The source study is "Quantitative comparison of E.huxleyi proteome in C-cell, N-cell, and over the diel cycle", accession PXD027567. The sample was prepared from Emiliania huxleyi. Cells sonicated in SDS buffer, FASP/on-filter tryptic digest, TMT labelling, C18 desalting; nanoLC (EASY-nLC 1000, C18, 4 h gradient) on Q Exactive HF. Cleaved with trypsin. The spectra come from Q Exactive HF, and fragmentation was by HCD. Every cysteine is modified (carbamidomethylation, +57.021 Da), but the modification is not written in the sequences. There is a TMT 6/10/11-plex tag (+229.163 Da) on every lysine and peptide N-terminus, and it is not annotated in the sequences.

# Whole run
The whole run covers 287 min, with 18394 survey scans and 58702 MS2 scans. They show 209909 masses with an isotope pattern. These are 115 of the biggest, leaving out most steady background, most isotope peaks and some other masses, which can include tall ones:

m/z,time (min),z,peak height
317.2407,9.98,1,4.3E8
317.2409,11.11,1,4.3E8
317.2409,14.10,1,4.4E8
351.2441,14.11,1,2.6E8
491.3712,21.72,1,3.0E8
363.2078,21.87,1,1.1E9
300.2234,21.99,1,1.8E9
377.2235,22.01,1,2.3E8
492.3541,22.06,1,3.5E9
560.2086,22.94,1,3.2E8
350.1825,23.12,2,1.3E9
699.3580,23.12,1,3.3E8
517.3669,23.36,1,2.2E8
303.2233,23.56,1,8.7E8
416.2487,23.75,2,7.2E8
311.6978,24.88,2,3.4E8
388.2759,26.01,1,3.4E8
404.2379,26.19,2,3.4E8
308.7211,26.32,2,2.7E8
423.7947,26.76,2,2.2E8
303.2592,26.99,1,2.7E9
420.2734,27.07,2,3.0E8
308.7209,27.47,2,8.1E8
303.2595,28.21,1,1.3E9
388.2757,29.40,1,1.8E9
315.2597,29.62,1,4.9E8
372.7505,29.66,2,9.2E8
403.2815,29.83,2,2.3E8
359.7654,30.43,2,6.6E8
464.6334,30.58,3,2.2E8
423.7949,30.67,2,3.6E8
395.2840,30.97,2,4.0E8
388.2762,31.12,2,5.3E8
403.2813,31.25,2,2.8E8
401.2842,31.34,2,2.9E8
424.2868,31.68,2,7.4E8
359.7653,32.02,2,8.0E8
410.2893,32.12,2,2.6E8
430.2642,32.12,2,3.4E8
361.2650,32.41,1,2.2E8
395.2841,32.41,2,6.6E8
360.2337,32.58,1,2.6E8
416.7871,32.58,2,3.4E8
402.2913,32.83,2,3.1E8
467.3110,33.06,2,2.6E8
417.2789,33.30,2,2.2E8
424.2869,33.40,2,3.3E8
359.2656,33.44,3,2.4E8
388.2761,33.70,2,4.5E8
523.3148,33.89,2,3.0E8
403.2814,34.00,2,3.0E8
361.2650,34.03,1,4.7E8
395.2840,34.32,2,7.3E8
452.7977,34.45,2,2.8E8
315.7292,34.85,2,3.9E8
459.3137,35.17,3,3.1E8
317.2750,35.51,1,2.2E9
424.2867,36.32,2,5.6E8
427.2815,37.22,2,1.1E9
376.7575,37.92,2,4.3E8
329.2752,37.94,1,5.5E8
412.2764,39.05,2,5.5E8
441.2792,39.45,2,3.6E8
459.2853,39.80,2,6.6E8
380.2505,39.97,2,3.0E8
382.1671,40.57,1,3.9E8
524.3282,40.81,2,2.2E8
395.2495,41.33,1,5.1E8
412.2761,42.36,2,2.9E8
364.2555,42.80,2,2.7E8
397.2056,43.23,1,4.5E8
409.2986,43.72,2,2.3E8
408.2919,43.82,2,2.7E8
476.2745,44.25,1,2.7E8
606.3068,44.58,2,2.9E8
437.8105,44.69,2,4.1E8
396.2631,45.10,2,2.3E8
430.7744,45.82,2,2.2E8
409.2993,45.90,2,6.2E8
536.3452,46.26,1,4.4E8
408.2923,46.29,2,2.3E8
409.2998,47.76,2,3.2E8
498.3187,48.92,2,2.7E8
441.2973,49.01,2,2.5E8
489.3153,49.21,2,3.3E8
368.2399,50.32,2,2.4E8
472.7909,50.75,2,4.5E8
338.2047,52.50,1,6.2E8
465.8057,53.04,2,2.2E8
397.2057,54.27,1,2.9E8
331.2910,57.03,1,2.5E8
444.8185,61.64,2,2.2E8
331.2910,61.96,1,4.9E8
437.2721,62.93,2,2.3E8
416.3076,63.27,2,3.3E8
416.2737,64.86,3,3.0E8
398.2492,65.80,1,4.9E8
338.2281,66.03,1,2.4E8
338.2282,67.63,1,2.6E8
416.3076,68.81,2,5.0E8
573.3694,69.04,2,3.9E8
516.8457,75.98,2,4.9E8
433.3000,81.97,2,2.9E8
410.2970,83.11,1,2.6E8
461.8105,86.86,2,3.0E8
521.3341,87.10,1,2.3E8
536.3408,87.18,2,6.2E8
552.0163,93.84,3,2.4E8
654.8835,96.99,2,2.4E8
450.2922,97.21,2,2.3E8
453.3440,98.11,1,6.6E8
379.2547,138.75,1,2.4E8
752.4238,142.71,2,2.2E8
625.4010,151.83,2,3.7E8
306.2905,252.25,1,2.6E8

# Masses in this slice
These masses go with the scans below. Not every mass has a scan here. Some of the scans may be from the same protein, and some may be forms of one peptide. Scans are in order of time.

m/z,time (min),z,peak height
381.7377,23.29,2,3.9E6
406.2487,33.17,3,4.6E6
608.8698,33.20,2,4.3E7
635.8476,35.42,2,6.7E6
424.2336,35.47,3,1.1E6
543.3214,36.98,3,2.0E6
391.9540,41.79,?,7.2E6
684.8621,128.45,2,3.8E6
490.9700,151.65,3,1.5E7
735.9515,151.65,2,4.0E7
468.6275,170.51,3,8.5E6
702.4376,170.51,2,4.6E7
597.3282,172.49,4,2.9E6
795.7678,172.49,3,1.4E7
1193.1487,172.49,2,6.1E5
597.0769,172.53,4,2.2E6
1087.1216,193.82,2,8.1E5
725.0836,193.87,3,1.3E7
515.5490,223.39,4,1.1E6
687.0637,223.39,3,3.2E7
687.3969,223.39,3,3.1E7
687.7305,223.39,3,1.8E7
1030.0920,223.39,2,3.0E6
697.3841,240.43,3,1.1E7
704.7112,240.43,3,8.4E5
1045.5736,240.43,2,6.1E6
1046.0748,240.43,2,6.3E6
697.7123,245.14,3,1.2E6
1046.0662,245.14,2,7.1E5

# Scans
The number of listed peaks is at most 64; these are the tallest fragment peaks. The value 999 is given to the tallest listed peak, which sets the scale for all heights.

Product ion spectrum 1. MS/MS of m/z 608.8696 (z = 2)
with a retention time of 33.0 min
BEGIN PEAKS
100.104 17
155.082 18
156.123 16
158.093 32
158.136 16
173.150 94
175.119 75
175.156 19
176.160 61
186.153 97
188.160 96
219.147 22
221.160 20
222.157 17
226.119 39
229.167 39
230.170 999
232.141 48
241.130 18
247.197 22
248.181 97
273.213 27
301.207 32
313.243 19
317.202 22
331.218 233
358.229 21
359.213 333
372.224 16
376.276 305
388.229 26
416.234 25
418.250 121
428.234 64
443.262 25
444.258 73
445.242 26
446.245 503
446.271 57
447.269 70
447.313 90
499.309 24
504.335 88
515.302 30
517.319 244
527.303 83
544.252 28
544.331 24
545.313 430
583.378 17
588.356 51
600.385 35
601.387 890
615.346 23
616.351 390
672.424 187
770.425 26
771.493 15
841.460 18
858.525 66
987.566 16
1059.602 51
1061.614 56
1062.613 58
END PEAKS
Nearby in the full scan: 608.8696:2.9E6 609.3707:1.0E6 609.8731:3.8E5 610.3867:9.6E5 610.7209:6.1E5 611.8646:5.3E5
Leading candidate: ESVAPGAK
Est. probability: 99%
Protein: Glycerol-3-phosphate dehydrogenase [NAD(+)] (EHUX00137_LOCUS27898, A0A7S3WME9)
Peak identities: 230.170 (tag ion), 601.387 (y4), 446.245 (b2), 545.313 (b3), 616.351 (b4), 359.213 (b1), 376.276 (y1), 517.319 (a3), 331.218 (a1), 672.424 (y5), 418.250 (a2), 447.313 (y2), 504.335 (y3), 527.303 (b3-H2O), 858.525 (y7), 428.234 (b2-H2O), 588.356 (a4), 226.119 (int(APG)), 770.425 (b6), 155.082 (int(PG)), 841.460 (b7), 583.378 (y4-H2O), 771.493 (y6)

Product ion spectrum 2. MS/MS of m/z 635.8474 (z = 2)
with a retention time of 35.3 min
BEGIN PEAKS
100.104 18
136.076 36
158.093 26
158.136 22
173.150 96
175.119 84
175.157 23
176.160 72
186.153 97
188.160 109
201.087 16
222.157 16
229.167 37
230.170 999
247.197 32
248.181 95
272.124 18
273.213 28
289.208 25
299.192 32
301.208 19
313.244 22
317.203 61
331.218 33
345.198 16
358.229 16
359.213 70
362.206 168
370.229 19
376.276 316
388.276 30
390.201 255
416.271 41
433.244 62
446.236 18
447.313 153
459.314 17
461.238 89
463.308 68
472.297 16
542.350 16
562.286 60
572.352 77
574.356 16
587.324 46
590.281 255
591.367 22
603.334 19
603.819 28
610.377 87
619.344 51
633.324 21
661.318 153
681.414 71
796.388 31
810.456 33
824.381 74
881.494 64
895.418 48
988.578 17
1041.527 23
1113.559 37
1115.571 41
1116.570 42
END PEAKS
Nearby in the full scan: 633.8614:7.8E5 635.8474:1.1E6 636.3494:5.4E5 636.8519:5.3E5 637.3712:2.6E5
Leading candidate: CAEAYAK
Est. probability: 99%
Protein: Glycerol-3-phosphate dehydrogenase [NAD(+)] (EHUX00137_LOCUS27898, A0A7S3WME9)
Peak identities: 230.170 (tag ion), 376.276 (y1), 390.201 (b1), 590.281 (b3), 362.206 (a1), 661.318 (b4), 447.313 (y2), 461.238 (b2), 610.377 (y3), 824.381 (b5), 681.414 (y4), 881.494 (y6), 433.244 (a2), 562.286 (a3), 895.418 (b6), 136.076 (Imm-Y), 810.456 (y5), 796.388 (a5), 633.324 (a4), 272.124 (int(AEA)), 201.087 (int(AE))

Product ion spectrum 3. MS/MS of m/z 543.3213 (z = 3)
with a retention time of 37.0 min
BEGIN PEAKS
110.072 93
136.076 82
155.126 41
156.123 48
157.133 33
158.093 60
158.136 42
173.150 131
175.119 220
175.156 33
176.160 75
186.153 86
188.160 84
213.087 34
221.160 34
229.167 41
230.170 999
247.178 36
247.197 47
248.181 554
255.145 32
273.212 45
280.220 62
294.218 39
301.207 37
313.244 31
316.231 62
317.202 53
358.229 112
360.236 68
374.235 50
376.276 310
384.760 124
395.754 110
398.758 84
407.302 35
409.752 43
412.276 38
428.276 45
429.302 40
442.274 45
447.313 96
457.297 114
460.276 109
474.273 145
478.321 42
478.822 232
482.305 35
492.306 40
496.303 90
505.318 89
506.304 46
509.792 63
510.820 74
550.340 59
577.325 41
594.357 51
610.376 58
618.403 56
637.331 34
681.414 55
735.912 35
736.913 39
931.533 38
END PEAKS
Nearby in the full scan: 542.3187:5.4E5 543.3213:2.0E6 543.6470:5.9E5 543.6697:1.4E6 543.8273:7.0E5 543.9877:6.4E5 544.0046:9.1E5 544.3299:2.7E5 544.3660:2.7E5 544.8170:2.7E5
Relative to scan 2, this peptide measures about 357.26 Da heavier. Recurring here: scan 2's y1, y2, y3 and y4.
Leading candidate: KCAEAYAK
Est. probability: 99%
Protein: Glycerol-3-phosphate dehydrogenase [NAD(+)] (EHUX00137_LOCUS27898, A0A7S3WME9)
Peak identities: 230.170 (tag ion), 376.276 (y1), 474.273 (b4 2+), 447.313 (y2), 136.076 (Imm-Y), 509.792 (b5 2+), 610.376 (y3), 681.414 (y4), 374.235 (b2 2+), 409.752 (b3 2+), 429.302 (y2-H2O), 294.218 (b1 2+)

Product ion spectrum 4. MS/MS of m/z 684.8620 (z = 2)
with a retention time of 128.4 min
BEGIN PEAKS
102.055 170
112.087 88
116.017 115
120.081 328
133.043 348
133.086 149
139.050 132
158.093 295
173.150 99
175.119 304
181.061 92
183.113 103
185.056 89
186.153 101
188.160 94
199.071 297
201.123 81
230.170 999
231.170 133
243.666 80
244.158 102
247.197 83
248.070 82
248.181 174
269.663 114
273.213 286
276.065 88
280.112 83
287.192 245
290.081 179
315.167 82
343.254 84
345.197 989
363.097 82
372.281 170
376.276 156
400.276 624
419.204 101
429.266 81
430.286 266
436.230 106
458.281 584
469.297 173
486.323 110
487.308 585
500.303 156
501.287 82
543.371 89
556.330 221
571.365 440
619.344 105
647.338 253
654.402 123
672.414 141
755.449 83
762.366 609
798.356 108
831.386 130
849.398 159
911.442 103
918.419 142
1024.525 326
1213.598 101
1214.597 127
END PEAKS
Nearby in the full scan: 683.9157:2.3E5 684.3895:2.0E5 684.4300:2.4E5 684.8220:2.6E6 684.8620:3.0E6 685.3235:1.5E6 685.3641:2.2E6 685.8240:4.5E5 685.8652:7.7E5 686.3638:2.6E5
Leading candidate: DLITTCFGGR
Est. probability: 99%
Protein: Glycerol-3-phosphate dehydrogenase [NAD(+)] (EHUX00137_LOCUS27898, A0A7S3WME9)
Peak identities: 230.170 (tag ion), 345.197 (b1), 458.281 (b2), 571.365 (b3), 133.043 (Imm-C(cam)), 120.081 (Imm-F), 1024.525 (y9), 175.119 (y1), 158.093 (y1-NH3), 430.286 (a2), 672.414 (b4), 654.402 (b4-H2O), 798.356 (y7), 436.230 (y4), 911.442 (y8), 419.204 (y4-NH3), 543.371 (a3), 112.087 (Imm-R-NH3), 755.449 (b5-H2O)

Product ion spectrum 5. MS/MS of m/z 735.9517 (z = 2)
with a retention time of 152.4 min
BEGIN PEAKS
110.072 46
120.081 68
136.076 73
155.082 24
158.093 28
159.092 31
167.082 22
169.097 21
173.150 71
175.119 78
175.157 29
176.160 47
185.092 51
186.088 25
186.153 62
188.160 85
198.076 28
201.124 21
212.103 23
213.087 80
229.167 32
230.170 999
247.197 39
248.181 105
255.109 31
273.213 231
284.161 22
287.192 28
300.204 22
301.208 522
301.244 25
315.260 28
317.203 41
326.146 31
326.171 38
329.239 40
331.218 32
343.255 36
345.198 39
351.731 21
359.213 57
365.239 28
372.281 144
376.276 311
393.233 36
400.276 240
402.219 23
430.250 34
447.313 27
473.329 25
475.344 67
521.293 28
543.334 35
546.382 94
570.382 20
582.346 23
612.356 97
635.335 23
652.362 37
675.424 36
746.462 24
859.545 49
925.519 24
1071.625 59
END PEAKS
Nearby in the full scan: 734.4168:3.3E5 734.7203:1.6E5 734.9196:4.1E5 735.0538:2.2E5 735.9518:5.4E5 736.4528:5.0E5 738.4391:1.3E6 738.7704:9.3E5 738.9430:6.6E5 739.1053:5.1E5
Leading candidate: AVPDLAEAVK
Est. probability: 99%
Protein: Glycerol-3-phosphate dehydrogenase [NAD(+)] (EHUX00137_LOCUS27898, A0A7S3WME9)
Peak identities: 230.170 (tag ion), 301.208 (b1), 376.276 (y1), 400.276 (b2), 273.213 (a1), 372.281 (a2), 612.356 (b4), 546.382 (y3), 475.344 (y2), 1071.625 (y8), 859.545 (y6), 326.171 (int(PDL)), 675.424 (y4), 925.519 (b7), 746.462 (y5)

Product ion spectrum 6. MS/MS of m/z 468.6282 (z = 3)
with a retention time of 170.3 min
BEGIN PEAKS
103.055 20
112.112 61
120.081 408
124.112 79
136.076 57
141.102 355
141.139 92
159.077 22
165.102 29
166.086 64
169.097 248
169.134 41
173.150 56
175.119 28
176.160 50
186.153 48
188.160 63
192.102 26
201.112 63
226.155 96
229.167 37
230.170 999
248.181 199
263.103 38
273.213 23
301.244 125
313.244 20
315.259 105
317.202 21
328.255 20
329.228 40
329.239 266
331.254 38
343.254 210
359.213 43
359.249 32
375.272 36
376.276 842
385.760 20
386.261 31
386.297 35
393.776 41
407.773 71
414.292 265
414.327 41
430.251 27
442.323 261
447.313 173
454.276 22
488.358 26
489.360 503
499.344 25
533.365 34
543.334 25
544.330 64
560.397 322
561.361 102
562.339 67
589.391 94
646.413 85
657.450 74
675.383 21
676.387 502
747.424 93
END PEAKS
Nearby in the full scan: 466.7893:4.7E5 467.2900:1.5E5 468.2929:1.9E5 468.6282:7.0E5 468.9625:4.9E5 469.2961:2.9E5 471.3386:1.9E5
Leading candidate: LAFDAPALK
Est. probability: 99%
Protein: Glycerol-3-phosphate dehydrogenase [NAD(+)] (EHUX00137_LOCUS27898, A0A7S3WME9)
Peak identities: 230.170 (tag ion), 376.276 (y1), 489.360 (y2), 676.387 (b4), 120.081 (Imm-F), 141.102 (int(AP-CO)), 560.397 (y3), 414.292 (b2), 169.097 (int(AP)), 343.254 (b1), 315.259 (a1), 561.361 (b3), 747.424 (b5), 657.450 (y4), 329.228 (y4 2+), 263.103 (int(FD)), 386.297 (a2), 533.365 (a3), 359.249 (y1-NH3)

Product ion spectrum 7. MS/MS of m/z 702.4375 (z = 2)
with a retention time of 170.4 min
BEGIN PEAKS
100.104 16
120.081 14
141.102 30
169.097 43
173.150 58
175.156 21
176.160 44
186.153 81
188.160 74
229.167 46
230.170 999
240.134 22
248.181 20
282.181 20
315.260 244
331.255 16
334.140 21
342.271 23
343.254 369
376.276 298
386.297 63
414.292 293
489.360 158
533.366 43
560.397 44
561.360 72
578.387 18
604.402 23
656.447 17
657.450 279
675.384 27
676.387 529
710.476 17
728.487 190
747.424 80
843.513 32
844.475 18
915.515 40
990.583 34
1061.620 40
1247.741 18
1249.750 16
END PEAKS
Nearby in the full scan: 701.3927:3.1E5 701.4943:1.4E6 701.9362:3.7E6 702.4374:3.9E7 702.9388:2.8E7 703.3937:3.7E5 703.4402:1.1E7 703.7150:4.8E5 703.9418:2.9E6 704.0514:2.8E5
Same neutral mass as scan 6, at another charge and at about the same time. Recurring here: scan 6's b2, b3, b4, b5, y1, y2, y3 and y4.
Leading candidate: LAFDAPALK
Est. probability: 99%
Protein: Glycerol-3-phosphate dehydrogenase [NAD(+)] (EHUX00137_LOCUS27898, A0A7S3WME9)
Peak identities: 230.170 (tag ion), 676.387 (b4), 343.254 (b1), 376.276 (y1), 414.292 (b2), 657.450 (y4), 315.260 (a1), 728.487 (y5), 489.360 (y2), 747.424 (b5), 561.360 (b3), 386.297 (a2), 560.397 (y3), 169.097 (int(AP)), 533.366 (a3), 915.515 (b7), 1061.620 (y8), 990.583 (y7), 843.513 (y6), 141.102 (int(AP-CO)), 240.134 (int(APA)), 334.140 (int(AFD)), 282.181 (int(PAL)), 844.475 (b6), 120.081 (Imm-F)

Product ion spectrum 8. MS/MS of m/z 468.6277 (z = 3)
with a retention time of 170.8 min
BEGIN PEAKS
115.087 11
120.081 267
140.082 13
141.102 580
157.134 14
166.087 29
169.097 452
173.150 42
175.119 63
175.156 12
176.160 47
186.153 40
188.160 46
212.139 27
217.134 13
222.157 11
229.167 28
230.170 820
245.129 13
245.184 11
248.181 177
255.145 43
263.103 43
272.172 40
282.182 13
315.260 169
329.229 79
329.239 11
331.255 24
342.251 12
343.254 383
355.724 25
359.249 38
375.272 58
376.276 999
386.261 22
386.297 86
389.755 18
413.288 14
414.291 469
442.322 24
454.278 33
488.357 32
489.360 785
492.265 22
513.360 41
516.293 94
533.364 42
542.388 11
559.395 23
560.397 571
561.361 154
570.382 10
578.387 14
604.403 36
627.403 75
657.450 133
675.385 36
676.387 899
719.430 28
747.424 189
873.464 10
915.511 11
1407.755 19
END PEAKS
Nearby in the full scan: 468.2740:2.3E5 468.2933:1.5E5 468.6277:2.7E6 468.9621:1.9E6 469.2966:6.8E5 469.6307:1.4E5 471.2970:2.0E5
The same neutral mass as scan 7, at another charge and at about the same time. Recurring here: scan 7's b3, b4, b5, b7, y1, y2, y3 and y4.
Leading candidate: LAFDAPALK
Est. probability: 99%
Protein: Glycerol-3-phosphate dehydrogenase [NAD(+)] (EHUX00137_LOCUS27898, A0A7S3WME9)
Peak identities: 376.276 (y1), 676.387 (b4), 230.170 (tag ion), 489.360 (y2), 141.102 (int(AP-CO)), 560.397 (y3), 414.291 (b2), 169.097 (int(AP)), 343.254 (b1), 120.081 (Imm-F), 747.424 (b5), 315.260 (a1), 561.361 (b3), 657.450 (y4), 386.297 (a2), 329.229 (y4 2+), 263.103 (int(FD)), 533.364 (a3), 359.249 (y1-NH3), 719.430 (a5), 282.182 (int(PAL)), 542.388 (y3-H2O), 915.511 (b7), 245.184 (y2 2+)

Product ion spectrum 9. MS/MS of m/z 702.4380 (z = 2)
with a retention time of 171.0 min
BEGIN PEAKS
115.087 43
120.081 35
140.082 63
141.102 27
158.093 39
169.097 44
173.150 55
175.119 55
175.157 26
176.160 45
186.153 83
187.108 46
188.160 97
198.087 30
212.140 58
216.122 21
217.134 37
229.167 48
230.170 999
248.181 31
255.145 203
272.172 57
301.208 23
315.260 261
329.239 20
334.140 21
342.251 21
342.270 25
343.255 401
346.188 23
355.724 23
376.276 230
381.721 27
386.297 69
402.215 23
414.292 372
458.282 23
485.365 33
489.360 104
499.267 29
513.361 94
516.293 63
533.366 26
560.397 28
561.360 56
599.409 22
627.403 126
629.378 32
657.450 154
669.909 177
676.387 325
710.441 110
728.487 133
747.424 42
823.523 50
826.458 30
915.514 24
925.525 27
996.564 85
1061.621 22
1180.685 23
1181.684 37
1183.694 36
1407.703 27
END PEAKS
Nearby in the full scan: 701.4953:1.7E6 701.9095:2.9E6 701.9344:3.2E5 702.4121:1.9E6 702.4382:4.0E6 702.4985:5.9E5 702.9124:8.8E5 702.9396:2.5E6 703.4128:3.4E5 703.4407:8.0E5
The same neutral mass as scan 8, at another charge and at about the same time. Shared peaks include scan 8's b3, b4, b5, b7, y1, y2, y3 and y4.
Leading candidate: LAFDAPALK
Est. probability: 99%
Protein: Glycerol-3-phosphate dehydrogenase [NAD(+)] (EHUX00137_LOCUS27898, A0A7S3WME9)
Peak identities: 230.170 (tag ion), 343.255 (b1), 414.292 (b2), 676.387 (b4), 315.260 (a1), 376.276 (y1), 657.450 (y4), 728.487 (y5), 489.360 (y2), 386.297 (a2), 561.360 (b3), 169.097 (int(AP)), 747.424 (b5), 120.081 (Imm-F), 560.397 (y3), 141.102 (int(AP-CO)), 533.366 (a3), 915.514 (b7), 1061.621 (y8), 334.140 (int(AFD))

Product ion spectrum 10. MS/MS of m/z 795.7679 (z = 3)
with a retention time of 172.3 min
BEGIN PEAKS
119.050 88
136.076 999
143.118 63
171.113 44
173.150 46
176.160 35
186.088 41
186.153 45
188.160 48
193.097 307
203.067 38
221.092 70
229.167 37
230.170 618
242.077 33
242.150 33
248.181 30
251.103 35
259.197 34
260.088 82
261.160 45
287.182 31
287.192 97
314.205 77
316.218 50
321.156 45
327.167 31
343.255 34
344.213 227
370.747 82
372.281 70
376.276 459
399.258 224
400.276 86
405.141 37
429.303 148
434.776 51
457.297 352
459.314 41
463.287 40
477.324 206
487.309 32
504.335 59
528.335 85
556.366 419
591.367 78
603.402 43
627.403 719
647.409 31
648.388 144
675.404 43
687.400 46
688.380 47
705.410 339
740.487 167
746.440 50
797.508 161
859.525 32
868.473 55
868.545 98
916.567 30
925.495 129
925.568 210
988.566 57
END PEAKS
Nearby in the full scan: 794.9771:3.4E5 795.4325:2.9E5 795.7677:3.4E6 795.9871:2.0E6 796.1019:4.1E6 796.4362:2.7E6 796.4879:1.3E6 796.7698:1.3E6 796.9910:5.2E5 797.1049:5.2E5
Leading candidate: NIVAIGAGYSDGLGYGGNTK
Est. probability: 99%
Protein: Glycerol-3-phosphate dehydrogenase [NAD(+)] (EHUX00137_LOCUS27898, A0A7S3WME9)
Peak identities: 136.076 (Imm-Y), 627.403 (b4), 230.170 (tag ion), 376.276 (y1), 556.366 (b3), 457.297 (b2), 705.410 (y5), 193.097 (int(GY-CO)), 344.213 (b1), 925.568 (b8), 477.324 (y2), 740.487 (b5), 797.508 (b6), 429.303 (a2), 648.388 (y4), 925.495 (y7), 868.545 (b7), 260.088 (int(SDG)), 591.367 (y3), 221.092 (int(GY)), 143.118 (int(VA-CO)), 868.473 (y6), 316.218 (a1), 688.380 (y5-NH3), 687.400 (y5-H2O), 171.113 (int(VA)), 186.088 (int(GAG)), 459.314 (y2-H2O), 203.067 (int(SD)), 251.103 (int(YS)), 242.077 (int(SDG-H2O)), 242.150 (int(AIG)), 287.182 (y3-H2O 2+)
Likely co-fragmented peptide: GIQFALEVQK [z=2] - 400.276 (b2), 504.335 (y2), 528.335 (b3), 603.402 (y3), 675.404 (b4), 746.440 (b5), 859.525 (b6), 916.567 (y6), 988.566 (b7)

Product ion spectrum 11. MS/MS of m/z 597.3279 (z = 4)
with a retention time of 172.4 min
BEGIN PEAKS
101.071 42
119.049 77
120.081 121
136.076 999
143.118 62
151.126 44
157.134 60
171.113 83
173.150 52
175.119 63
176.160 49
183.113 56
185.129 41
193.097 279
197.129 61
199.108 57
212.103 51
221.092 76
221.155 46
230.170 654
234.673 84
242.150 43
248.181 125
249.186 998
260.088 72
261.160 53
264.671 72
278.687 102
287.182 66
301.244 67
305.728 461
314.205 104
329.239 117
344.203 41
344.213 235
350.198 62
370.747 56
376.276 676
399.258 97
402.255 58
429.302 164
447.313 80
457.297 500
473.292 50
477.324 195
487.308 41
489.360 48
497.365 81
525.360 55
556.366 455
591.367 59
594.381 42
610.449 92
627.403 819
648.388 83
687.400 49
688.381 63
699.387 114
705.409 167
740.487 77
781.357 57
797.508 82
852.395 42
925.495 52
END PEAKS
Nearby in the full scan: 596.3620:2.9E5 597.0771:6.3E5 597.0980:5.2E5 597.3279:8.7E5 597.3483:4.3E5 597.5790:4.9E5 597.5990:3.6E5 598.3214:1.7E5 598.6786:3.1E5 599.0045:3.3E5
Leading candidate: NIVAIGAGYSDGLGYGGNTK picked at isotope +1
Est. probability: 99%
Protein: Glycerol-3-phosphate dehydrogenase [NAD(+)] (EHUX00137_LOCUS27898, A0A7S3WME9)
Peak identities: 136.076 (Imm-Y), 627.403 (b4), 376.276 (y1), 230.170 (tag ion), 457.297 (b2), 556.366 (b3), 193.097 (int(GY-CO)), 344.213 (b1), 477.324 (y2), 705.409 (y5), 429.302 (a2), 171.113 (int(VA)), 648.388 (y4), 797.508 (b6), 740.487 (b5), 221.092 (int(GY)), 260.088 (int(SDG)), 287.182 (y3-H2O 2+), 688.381 (y5-NH3), 143.118 (int(VA-CO)), 157.134 (int(AI-CO)), 591.367 (y3), 925.495 (y7), 687.400 (y5-H2O), 242.150 (int(AIG)), 344.203 (y5-H2O 2+), 185.129 (int(AI))

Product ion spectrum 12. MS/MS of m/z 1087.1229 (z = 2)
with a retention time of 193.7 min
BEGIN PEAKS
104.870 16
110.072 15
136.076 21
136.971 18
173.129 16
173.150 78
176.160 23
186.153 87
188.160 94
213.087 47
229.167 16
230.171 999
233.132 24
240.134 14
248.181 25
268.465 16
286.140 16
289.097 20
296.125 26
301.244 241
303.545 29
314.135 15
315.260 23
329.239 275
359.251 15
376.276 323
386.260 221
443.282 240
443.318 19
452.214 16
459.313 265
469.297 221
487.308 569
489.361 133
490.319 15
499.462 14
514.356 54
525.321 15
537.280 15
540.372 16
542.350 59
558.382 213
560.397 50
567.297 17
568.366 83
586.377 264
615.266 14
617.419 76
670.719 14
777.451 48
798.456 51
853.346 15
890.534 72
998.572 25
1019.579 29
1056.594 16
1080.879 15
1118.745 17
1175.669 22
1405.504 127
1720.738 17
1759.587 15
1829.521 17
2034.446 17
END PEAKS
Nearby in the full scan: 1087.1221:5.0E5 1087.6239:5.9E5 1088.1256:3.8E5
Leading candidate: VGTVPDTVGVELCGALK
Est. probability: 99%
Protein: Glycerol-3-phosphate dehydrogenase [NAD(+)] (EHUX00137_LOCUS27898, A0A7S3WME9)
Peak identities: 230.171 (tag ion), 487.308 (b3), 376.276 (y1), 329.239 (b1), 459.313 (a3), 586.377 (b4), 301.244 (a1), 469.297 (b3-H2O), 386.260 (b2), 558.382 (a4), 489.361 (y2), 568.366 (b4-H2O), 617.419 (y4), 890.534 (y6), 798.456 (b6), 560.397 (y3), 777.451 (y5), 213.087 (int(PD)), 1019.579 (y7), 296.125 (int(PDT-H2O)), 998.572 (b8), 1175.669 (y9), 289.097 (int(CGA)), 286.140 (int(GVE)), 314.135 (int(PDT)), 359.251 (y1-NH3)

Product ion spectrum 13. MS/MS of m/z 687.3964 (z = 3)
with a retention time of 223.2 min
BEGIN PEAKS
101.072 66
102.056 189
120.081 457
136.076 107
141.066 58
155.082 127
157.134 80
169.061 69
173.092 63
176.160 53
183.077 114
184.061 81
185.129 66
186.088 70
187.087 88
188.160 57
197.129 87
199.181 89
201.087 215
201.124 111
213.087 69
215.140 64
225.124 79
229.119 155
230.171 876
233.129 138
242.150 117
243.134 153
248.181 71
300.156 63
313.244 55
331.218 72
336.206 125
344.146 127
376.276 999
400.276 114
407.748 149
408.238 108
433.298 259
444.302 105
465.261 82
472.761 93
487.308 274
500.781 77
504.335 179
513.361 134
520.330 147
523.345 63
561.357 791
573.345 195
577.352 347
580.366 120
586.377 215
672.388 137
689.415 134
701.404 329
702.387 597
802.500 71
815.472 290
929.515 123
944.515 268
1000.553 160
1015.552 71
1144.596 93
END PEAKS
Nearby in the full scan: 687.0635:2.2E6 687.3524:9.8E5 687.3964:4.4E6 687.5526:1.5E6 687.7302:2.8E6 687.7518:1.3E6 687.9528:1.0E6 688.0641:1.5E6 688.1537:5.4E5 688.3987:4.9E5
Leading candidate: TLEEIEAEILQGQK picked at isotope +1
Est. probability: 99%
Protein: Glycerol-3-phosphate dehydrogenase [NAD(+)] (EHUX00137_LOCUS27898, A0A7S3WME9)
Peak identities: 376.276 (y1), 230.171 (tag ion), 561.357 (y3), 702.387 (b4), 815.472 (b5), 487.308 (y2-NH3), 944.515 (b6), 573.345 (b3), 102.056 (Imm-E), 504.335 (y2), 672.388 (y4-NH3), 689.415 (y4), 444.302 (b2), 1144.596 (b8), 331.218 (b1), 802.500 (y5), 1015.552 (b7), 101.072 (Imm-Q)

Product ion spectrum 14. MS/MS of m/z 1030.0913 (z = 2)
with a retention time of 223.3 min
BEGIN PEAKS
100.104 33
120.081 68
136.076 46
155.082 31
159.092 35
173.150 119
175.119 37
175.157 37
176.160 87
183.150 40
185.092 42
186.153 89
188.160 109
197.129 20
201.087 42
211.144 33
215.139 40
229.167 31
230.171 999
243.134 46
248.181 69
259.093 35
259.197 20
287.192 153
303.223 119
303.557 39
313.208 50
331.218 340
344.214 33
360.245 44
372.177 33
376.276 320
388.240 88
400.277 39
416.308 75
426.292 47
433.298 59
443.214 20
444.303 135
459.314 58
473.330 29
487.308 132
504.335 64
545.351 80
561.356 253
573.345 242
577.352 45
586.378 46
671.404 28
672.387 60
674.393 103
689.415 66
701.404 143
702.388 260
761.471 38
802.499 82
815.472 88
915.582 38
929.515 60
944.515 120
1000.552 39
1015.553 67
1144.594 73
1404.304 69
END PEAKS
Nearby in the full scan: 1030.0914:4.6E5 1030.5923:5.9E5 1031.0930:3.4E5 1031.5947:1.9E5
Leading candidate: TLEEIEAEILQGQK
Est. probability: 99%
Protein: Glycerol-3-phosphate dehydrogenase [NAD(+)] (EHUX00137_LOCUS27898, A0A7S3WME9)
Peak identities: 230.171 (tag ion), 331.218 (b1), 376.276 (y1), 702.388 (b4), 561.356 (y3), 573.345 (b3), 444.303 (b2), 487.308 (y2-NH3), 944.515 (b6), 303.223 (a1), 674.393 (a4), 815.472 (b5), 802.499 (y5), 545.351 (a3), 416.308 (a2), 1144.594 (b8), 1015.553 (b7), 689.415 (y4), 504.335 (y2), 672.387 (y4-NH3), 426.292 (b2-H2O), 243.134 (int(LE)), 201.087 (int(EA)), 215.139 (int(LE-CO)), 915.582 (y6), 259.093 (int(EE)), 372.177 (int(LEE)), 671.404 (y4-H2O), 443.214 (int(EIEA))

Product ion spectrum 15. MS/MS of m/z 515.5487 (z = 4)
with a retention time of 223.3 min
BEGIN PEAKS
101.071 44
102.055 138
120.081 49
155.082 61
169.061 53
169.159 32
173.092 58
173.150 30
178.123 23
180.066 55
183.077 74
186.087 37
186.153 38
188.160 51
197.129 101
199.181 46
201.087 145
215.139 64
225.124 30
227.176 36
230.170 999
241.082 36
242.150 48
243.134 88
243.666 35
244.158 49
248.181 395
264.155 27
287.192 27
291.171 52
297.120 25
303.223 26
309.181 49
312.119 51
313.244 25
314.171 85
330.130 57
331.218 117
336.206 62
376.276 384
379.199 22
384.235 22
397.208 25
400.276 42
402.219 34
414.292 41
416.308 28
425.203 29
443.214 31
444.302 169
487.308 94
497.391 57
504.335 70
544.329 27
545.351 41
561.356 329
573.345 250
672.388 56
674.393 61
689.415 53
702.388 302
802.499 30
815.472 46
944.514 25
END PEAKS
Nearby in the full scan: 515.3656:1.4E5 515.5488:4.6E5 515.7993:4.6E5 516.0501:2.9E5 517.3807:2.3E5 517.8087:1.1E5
The same neutral mass as scan 14, at another charge and at about the same time. Recurring here: scan 14's b4, b5, b6, y1, y2, y3, y4 and y5.
Leading candidate: TLEEIEAEILQGQK
Est. probability: 99%
Protein: Glycerol-3-phosphate dehydrogenase [NAD(+)] (EHUX00137_LOCUS27898, A0A7S3WME9)
Peak identities: 230.170 (tag ion), 376.276 (y1), 561.356 (y3), 702.388 (b4), 573.345 (b3), 444.302 (b2), 102.055 (Imm-E), 331.218 (b1), 487.308 (y2-NH3), 314.171 (int(IEA)), 504.335 (y2), 674.393 (a4), 330.130 (int(EAE)), 672.388 (y4-NH3), 689.415 (y4), 312.119 (int(EAE-H2O)), 244.158 (y2-NH3 2+), 815.472 (b5), 101.071 (Imm-Q), 545.351 (a3), 443.214 (int(EIEA)), 802.499 (y5), 416.308 (a2), 544.329 (y3-NH3), 303.223 (a1), 944.514 (b6)

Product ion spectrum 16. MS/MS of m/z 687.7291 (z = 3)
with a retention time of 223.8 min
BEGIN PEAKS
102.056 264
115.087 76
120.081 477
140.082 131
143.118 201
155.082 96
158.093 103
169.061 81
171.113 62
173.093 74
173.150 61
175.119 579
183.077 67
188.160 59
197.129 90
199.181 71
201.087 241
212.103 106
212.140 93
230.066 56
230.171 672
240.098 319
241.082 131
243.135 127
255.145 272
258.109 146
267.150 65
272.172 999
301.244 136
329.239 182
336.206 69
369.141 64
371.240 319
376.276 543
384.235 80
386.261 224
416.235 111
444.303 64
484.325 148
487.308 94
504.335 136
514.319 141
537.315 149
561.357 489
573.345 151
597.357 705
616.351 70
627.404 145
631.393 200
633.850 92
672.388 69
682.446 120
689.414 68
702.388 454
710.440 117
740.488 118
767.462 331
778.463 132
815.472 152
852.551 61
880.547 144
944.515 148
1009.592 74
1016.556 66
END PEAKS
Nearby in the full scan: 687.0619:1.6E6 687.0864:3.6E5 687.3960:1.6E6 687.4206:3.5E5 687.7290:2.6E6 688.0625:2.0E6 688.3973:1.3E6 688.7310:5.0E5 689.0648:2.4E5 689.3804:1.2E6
Leading candidate: TLEEIEAEILQGQK picked at isotope +2
Est. probability: 99%
Protein: Glycerol-3-phosphate dehydrogenase [NAD(+)] (EHUX00137_LOCUS27898, A0A7S3WME9)
Peak identities: 230.171 (tag ion), 376.276 (y1), 561.357 (y3), 702.388 (b4), 102.056 (Imm-E), 815.472 (b5), 573.345 (b3), 944.515 (b6), 504.335 (y2), 487.308 (y2-NH3), 672.388 (y4-NH3), 689.414 (y4), 444.303 (b2)

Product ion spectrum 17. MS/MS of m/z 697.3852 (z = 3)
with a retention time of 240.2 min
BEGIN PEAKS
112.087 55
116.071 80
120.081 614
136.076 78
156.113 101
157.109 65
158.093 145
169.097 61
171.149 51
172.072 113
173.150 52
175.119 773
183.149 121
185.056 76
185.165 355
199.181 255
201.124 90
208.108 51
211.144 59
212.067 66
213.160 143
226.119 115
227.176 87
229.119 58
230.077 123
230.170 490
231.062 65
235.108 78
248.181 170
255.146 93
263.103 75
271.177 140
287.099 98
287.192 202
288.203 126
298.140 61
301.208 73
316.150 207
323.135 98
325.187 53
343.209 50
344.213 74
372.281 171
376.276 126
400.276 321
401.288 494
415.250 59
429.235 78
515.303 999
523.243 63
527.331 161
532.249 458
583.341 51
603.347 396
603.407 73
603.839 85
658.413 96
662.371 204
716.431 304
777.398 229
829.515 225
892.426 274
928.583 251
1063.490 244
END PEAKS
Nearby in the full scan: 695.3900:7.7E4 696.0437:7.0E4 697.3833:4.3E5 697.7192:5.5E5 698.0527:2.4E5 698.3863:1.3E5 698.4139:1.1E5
Leading candidate: GIDFDDNGVVLISDLLR
Est. probability: 99%
Protein: Glycerol-3-phosphate dehydrogenase [NAD(+)] (EHUX00137_LOCUS27898, A0A7S3WME9)
Peak identities: 515.303 (b3), 175.119 (y1), 120.081 (Imm-F), 401.288 (y3), 230.170 (tag ion), 603.347 (y5), 185.165 (int(VL-CO)), 400.276 (b2), 716.431 (y6), 892.426 (b6), 199.181 (int(LI-CO)), 928.583 (y8), 1063.490 (b8), 777.398 (b5), 829.515 (y7), 316.150 (int(ISD)), 662.371 (b4), 287.192 (b1), 372.281 (a2), 158.093 (y1-NH3), 213.160 (int(VL)), 271.177 (y2-NH3), 288.203 (y2), 230.077 (int(DN)), 172.072 (int(NG)), 287.099 (int(DNG)), 201.124 (int(IS)), 227.176 (int(LI)), 429.235 (int(LISD)), 235.108 (int(DF-CO)), 263.103 (int(DF)), 231.062 (int(DD)), 157.109 (y1-H2O), 298.140 (int(ISD-H2O)), 229.119 (int(ID)), 112.087 (Imm-R-NH3)

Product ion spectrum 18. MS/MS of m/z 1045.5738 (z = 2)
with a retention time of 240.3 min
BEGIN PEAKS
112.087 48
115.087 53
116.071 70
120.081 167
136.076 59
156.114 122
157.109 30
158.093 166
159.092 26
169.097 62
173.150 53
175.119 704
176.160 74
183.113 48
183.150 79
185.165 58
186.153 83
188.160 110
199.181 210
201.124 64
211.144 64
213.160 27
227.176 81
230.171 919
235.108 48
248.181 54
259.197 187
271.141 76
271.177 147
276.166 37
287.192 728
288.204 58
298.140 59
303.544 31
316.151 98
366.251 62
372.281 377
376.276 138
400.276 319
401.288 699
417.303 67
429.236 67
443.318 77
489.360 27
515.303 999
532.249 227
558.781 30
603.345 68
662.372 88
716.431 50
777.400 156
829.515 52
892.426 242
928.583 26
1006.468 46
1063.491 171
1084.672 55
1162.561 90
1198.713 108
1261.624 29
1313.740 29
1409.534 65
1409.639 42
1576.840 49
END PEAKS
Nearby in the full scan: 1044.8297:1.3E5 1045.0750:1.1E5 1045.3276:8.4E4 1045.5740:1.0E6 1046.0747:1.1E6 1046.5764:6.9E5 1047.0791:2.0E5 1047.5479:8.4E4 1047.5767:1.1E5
Same neutral mass as scan 17, at another charge and at about the same time. Shared peaks include scan 17's b8, y1, y2, y3, y5, y6, y7 and y8.
Leading candidate: GIDFDDNGVVLISDLLR
Est. probability: 99%
Protein: Glycerol-3-phosphate dehydrogenase [NAD(+)] (EHUX00137_LOCUS27898, A0A7S3WME9)
Peak identities: 515.303 (b3), 230.171 (tag ion), 287.192 (b1), 175.119 (y1), 401.288 (y3), 372.281 (a2), 400.276 (b2), 892.426 (b6), 199.181 (int(LI-CO)), 259.197 (a1), 1063.491 (b8), 120.081 (Imm-F), 158.093 (y1-NH3), 777.400 (b5), 271.177 (y2-NH3), 1198.713 (y11), 316.151 (int(ISD)), 1162.561 (b9), 662.372 (b4), 227.176 (int(LI)), 271.141 (int(NGV)), 603.345 (y5), 429.236 (int(LISD)), 201.124 (int(IS)), 298.140 (int(ISD-H2O)), 185.165 (int(VL-CO)), 288.204 (y2), 1084.672 (y10), 829.515 (y7), 716.431 (y6), 183.113 (int(IS-H2O)), 112.087 (Imm-R-NH3), 1006.468 (b7), 157.109 (y1-H2O), 1261.624 (b10), 1313.740 (y12), 213.160 (int(VL)), 928.583 (y8)

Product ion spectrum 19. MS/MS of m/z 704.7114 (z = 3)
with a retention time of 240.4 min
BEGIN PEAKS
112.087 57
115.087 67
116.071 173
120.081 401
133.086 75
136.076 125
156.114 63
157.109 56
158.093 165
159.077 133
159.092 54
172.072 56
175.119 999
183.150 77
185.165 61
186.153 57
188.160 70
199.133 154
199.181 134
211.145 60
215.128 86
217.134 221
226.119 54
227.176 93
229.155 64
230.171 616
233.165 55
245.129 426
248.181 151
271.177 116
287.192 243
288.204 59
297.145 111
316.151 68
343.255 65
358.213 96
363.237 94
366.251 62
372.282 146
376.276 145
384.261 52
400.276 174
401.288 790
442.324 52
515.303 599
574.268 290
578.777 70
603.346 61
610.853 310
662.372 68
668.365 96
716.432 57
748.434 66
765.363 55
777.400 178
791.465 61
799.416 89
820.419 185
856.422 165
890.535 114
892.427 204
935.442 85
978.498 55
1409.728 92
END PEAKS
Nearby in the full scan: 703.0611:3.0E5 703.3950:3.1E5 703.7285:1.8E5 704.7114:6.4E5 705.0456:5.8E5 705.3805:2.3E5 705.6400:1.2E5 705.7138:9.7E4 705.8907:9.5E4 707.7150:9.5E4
Leading candidate: no reliable match

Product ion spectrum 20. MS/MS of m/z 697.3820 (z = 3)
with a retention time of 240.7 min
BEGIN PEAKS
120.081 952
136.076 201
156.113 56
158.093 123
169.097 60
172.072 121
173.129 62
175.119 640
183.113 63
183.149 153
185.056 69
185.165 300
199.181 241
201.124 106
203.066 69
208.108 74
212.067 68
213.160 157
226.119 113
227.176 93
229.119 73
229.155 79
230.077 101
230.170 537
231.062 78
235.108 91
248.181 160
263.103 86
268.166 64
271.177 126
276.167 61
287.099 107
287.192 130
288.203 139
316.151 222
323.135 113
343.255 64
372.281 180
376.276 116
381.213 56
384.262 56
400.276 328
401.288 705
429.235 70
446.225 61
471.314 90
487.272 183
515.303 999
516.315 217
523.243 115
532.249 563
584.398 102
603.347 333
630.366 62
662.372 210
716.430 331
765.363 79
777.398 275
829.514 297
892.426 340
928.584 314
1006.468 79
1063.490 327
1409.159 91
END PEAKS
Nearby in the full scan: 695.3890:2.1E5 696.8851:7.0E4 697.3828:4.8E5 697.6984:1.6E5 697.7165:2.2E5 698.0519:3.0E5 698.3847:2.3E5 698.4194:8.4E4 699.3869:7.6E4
The same neutral mass as scan 18, in a different charge state and at about the same time. Shared peaks include that scan's b8, y1, y2, y3, y5, y6, y7 and y8.
Leading candidate: GIDFDDNGVVLISDLLR
Est. probability: 99%
Protein: Glycerol-3-phosphate dehydrogenase [NAD(+)] (EHUX00137_LOCUS27898, A0A7S3WME9)
Peak identities: 515.303 (b3), 120.081 (Imm-F), 401.288 (y3), 175.119 (y1), 230.170 (tag ion), 892.426 (b6), 603.347 (y5), 716.430 (y6), 400.276 (b2), 1063.490 (b8), 928.584 (y8), 185.165 (int(VL-CO)), 829.514 (y7), 777.398 (b5), 199.181 (int(LI-CO)), 316.151 (int(ISD)), 516.315 (y4), 662.372 (b4), 372.281 (a2), 213.160 (int(VL)), 288.203 (y2), 287.192 (b1), 271.177 (y2-NH3), 158.093 (y1-NH3), 172.072 (int(NG)), 287.099 (int(DNG)), 201.124 (int(IS)), 230.077 (int(DN)), 227.176 (int(LI)), 235.108 (int(DF-CO)), 263.103 (int(DF)), 1006.468 (b7), 231.062 (int(DD)), 229.119 (int(ID)), 429.235 (int(LISD)), 185.056 (int(SD-H2O)), 203.066 (int(SD)), 183.113 (int(IS-H2O)), 173.129 (int(IS-CO)), 384.262 (y3-NH3)

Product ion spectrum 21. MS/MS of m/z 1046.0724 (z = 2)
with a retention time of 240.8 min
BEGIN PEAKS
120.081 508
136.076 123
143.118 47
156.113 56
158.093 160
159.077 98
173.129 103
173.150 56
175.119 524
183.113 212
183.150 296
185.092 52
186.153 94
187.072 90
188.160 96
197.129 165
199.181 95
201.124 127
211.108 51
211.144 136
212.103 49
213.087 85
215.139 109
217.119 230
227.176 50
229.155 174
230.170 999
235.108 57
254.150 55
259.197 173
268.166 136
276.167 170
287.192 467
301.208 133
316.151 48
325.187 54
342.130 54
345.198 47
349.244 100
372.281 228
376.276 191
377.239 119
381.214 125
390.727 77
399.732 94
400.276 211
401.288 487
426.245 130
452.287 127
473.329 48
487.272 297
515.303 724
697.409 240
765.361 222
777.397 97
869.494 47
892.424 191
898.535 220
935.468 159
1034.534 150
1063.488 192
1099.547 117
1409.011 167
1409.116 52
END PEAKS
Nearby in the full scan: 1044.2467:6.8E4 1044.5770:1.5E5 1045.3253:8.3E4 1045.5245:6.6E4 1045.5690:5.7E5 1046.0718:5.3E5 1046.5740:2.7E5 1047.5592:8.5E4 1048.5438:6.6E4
Leading candidate: GIDFDDNGVVLISDLLR picked at isotope +1
Est. probability: 99%
Protein: Glycerol-3-phosphate dehydrogenase [NAD(+)] (EHUX00137_LOCUS27898, A0A7S3WME9)
Peak identities: 230.170 (tag ion), 515.303 (b3), 175.119 (y1), 120.081 (Imm-F), 401.288 (y3), 287.192 (b1), 372.281 (a2), 400.276 (b2), 1063.488 (b8), 892.424 (b6), 259.197 (a1), 158.093 (y1-NH3), 777.397 (b5), 316.151 (int(ISD))

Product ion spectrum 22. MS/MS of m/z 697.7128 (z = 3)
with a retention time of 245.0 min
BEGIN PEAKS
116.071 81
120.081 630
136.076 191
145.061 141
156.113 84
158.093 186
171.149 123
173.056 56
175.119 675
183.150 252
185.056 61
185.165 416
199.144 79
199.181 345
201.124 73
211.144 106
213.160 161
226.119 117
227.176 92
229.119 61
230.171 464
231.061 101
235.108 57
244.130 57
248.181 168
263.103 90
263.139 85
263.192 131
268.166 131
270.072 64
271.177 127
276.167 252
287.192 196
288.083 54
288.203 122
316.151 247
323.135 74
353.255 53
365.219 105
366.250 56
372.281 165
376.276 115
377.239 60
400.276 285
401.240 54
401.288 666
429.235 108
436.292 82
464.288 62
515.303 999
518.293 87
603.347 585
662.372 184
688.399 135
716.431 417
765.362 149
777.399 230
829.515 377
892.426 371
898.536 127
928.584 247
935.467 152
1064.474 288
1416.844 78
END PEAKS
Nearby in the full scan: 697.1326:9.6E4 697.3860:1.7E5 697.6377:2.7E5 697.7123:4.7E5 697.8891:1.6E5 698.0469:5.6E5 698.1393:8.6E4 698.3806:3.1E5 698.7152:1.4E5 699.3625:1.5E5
Compared with scan 17, this peptide measures about 0.98 Da heavier. Recurring here: scan 17's b6, y1, y2, y3, y5, y6, y7 and y8. Shifted by that mass: scan 17's b8 to 1064.474.
Leading candidate: GIDFDDN(deam)GVVLISDLLR
Est. probability: 95%
Protein: Glycerol-3-phosphate dehydrogenase [NAD(+)] (EHUX00137_LOCUS27898, A0A7S3WME9)
Peak identities: 515.303 (b3), 175.119 (y1), 401.288 (y3), 120.081 (Imm-F), 603.347 (y5), 230.171 (tag ion), 716.431 (y6), 185.165 (int(VL-CO)), 829.515 (y7), 892.426 (b6), 199.181 (int(LI-CO)), 1064.474 (b8), 400.276 (b2), 928.584 (y8), 316.151 (int(ISD)), 777.399 (b5), 287.192 (b1), 158.093 (y1-NH3), 662.372 (b4), 372.281 (a2), 213.160 (int(VL)), 145.061 (int(N(deam)G-CO)), 271.177 (y2-NH3), 171.149 (int(VV-CO)), 288.203 (y2), 429.235 (int(LISD)), 231.061 (int(DD)), 227.176 (int(LI)), 263.103 (int(DF)), 199.144 (int(VV)), 201.124 (int(IS)), 229.119 (int(ID)), 235.108 (int(DF-CO)), 173.056 (int(N(deam)G)), 288.083 (int(DN(deam)G))

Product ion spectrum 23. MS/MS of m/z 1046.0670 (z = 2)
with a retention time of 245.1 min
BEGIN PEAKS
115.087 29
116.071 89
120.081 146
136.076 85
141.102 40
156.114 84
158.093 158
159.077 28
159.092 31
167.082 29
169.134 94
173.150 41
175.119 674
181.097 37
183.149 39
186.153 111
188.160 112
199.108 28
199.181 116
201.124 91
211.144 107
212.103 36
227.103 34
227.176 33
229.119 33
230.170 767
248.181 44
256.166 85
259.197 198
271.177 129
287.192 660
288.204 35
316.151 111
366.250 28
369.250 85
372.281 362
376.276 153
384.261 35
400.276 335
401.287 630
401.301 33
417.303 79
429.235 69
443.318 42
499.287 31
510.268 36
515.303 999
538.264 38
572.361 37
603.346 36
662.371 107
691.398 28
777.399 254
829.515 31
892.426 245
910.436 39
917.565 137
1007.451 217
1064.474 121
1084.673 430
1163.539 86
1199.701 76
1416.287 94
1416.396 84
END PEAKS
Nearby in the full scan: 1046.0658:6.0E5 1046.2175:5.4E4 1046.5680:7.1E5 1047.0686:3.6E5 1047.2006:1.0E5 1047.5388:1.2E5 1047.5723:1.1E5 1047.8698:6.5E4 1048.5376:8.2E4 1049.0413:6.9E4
Same neutral mass as scan 22, at another charge and at about the same time. Shared peaks include that scan's b5, b6, b8, y1, y2, y3, y5 and y7.
Leading candidate: GIDFDDN(deam)GVVLISDLLR
Est. probability: 99%
Protein: Glycerol-3-phosphate dehydrogenase [NAD(+)] (EHUX00137_LOCUS27898, A0A7S3WME9)
Peak identities: 515.303 (b3), 230.170 (tag ion), 175.119 (y1), 287.192 (b1), 401.287 (y3), 1084.673 (y10), 372.281 (a2), 400.276 (b2), 777.399 (b5), 892.426 (b6), 1007.451 (b7), 259.197 (a1), 158.093 (y1-NH3), 120.081 (Imm-F), 271.177 (y2-NH3), 1064.474 (b8), 199.181 (int(LI-CO)), 316.151 (int(ISD)), 662.371 (b4), 201.124 (int(IS)), 1163.539 (b9), 256.166 (int(GVV)), 369.250 (int(GVVL)), 1199.701 (y11), 429.235 (int(LISD)), 603.346 (y5), 384.261 (y3-NH3), 288.204 (y2), 229.119 (int(ID)), 227.176 (int(LI)), 829.515 (y7), 499.287 (y4-NH3)

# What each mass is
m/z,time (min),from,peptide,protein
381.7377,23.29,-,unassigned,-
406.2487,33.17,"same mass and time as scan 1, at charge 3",ESVAPGAK,Glycerol-3-phosphate dehydrogenase [NAD(+)] (A0A7S3WME9)
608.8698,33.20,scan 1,ESVAPGAK,Glycerol-3-phosphate dehydrogenase [NAD(+)] (A0A7S3WME9)
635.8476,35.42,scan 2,CAEAYAK,Glycerol-3-phosphate dehydrogenase [NAD(+)] (A0A7S3WME9)
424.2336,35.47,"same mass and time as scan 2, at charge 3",CAEAYAK,Glycerol-3-phosphate dehydrogenase [NAD(+)] (A0A7S3WME9)
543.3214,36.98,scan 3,KCAEAYAK,Glycerol-3-phosphate dehydrogenase [NAD(+)] (A0A7S3WME9)
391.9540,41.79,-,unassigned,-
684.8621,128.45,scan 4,DLITTCFGGR,Glycerol-3-phosphate dehydrogenase [NAD(+)] (A0A7S3WME9)
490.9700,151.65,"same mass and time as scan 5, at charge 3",AVPDLAEAVK,Glycerol-3-phosphate dehydrogenase [NAD(+)] (A0A7S3WME9)
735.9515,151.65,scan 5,AVPDLAEAVK,Glycerol-3-phosphate dehydrogenase [NAD(+)] (A0A7S3WME9)
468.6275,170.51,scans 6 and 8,LAFDAPALK,Glycerol-3-phosphate dehydrogenase [NAD(+)] (A0A7S3WME9)
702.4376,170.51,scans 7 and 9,LAFDAPALK,Glycerol-3-phosphate dehydrogenase [NAD(+)] (A0A7S3WME9)
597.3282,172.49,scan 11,NIVAIGAGYSDGLGYGGNTK picked at isotope +1,Glycerol-3-phosphate dehydrogenase [NAD(+)] (A0A7S3WME9)
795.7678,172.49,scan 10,NIVAIGAGYSDGLGYGGNTK,Glycerol-3-phosphate dehydrogenase [NAD(+)] (A0A7S3WME9)
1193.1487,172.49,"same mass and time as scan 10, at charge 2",NIVAIGAGYSDGLGYGGNTK,Glycerol-3-phosphate dehydrogenase [NAD(+)] (A0A7S3WME9)
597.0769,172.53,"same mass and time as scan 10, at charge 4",NIVAIGAGYSDGLGYGGNTK,Glycerol-3-phosphate dehydrogenase [NAD(+)] (A0A7S3WME9)
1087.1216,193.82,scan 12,VGTVPDTVGVELCGALK,Glycerol-3-phosphate dehydrogenase [NAD(+)] (A0A7S3WME9)
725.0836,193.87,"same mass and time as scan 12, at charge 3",VGTVPDTVGVELCGALK,Glycerol-3-phosphate dehydrogenase [NAD(+)] (A0A7S3WME9)
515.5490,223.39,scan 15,TLEEIEAEILQGQK,Glycerol-3-phosphate dehydrogenase [NAD(+)] (A0A7S3WME9)
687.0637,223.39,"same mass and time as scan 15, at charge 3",TLEEIEAEILQGQK,Glycerol-3-phosphate dehydrogenase [NAD(+)] (A0A7S3WME9)
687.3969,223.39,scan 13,TLEEIEAEILQGQK picked at isotope +1,Glycerol-3-phosphate dehydrogenase [NAD(+)] (A0A7S3WME9)
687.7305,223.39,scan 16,TLEEIEAEILQGQK picked at isotope +2,Glycerol-3-phosphate dehydrogenase [NAD(+)] (A0A7S3WME9)
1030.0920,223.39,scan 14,TLEEIEAEILQGQK,Glycerol-3-phosphate dehydrogenase [NAD(+)] (A0A7S3WME9)
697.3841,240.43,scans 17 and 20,GIDFDDNGVVLISDLLR,Glycerol-3-phosphate dehydrogenase [NAD(+)] (A0A7S3WME9)
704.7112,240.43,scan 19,unassigned,-
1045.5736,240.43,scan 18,GIDFDDNGVVLISDLLR,Glycerol-3-phosphate dehydrogenase [NAD(+)] (A0A7S3WME9)
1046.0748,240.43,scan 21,GIDFDDNGVVLISDLLR picked at isotope +1,Glycerol-3-phosphate dehydrogenase [NAD(+)] (A0A7S3WME9)
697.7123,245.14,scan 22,GIDFDDN(deam)GVVLISDLLR,Glycerol-3-phosphate dehydrogenase [NAD(+)] (A0A7S3WME9)
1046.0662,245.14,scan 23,GIDFDDN(deam)GVVLISDLLR,Glycerol-3-phosphate dehydrogenase [NAD(+)] (A0A7S3WME9)

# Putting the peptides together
- Scans 1, 2, 3, 4, 5, 6, 7, 8, 9, 10, 11, 12, 13, 14, 15, 16, 17, 18, 20, 21, 22 and 23: 10 peptides of Glycerol-3-phosphate dehydrogenase [NAD(+)] (EHUX00137_LOCUS27898, A0A7S3WME9). These scans cover residues 110-119, 142-149, 156-172, 214-259, 296-305, 308-315 and 321-334 of its 381 residues.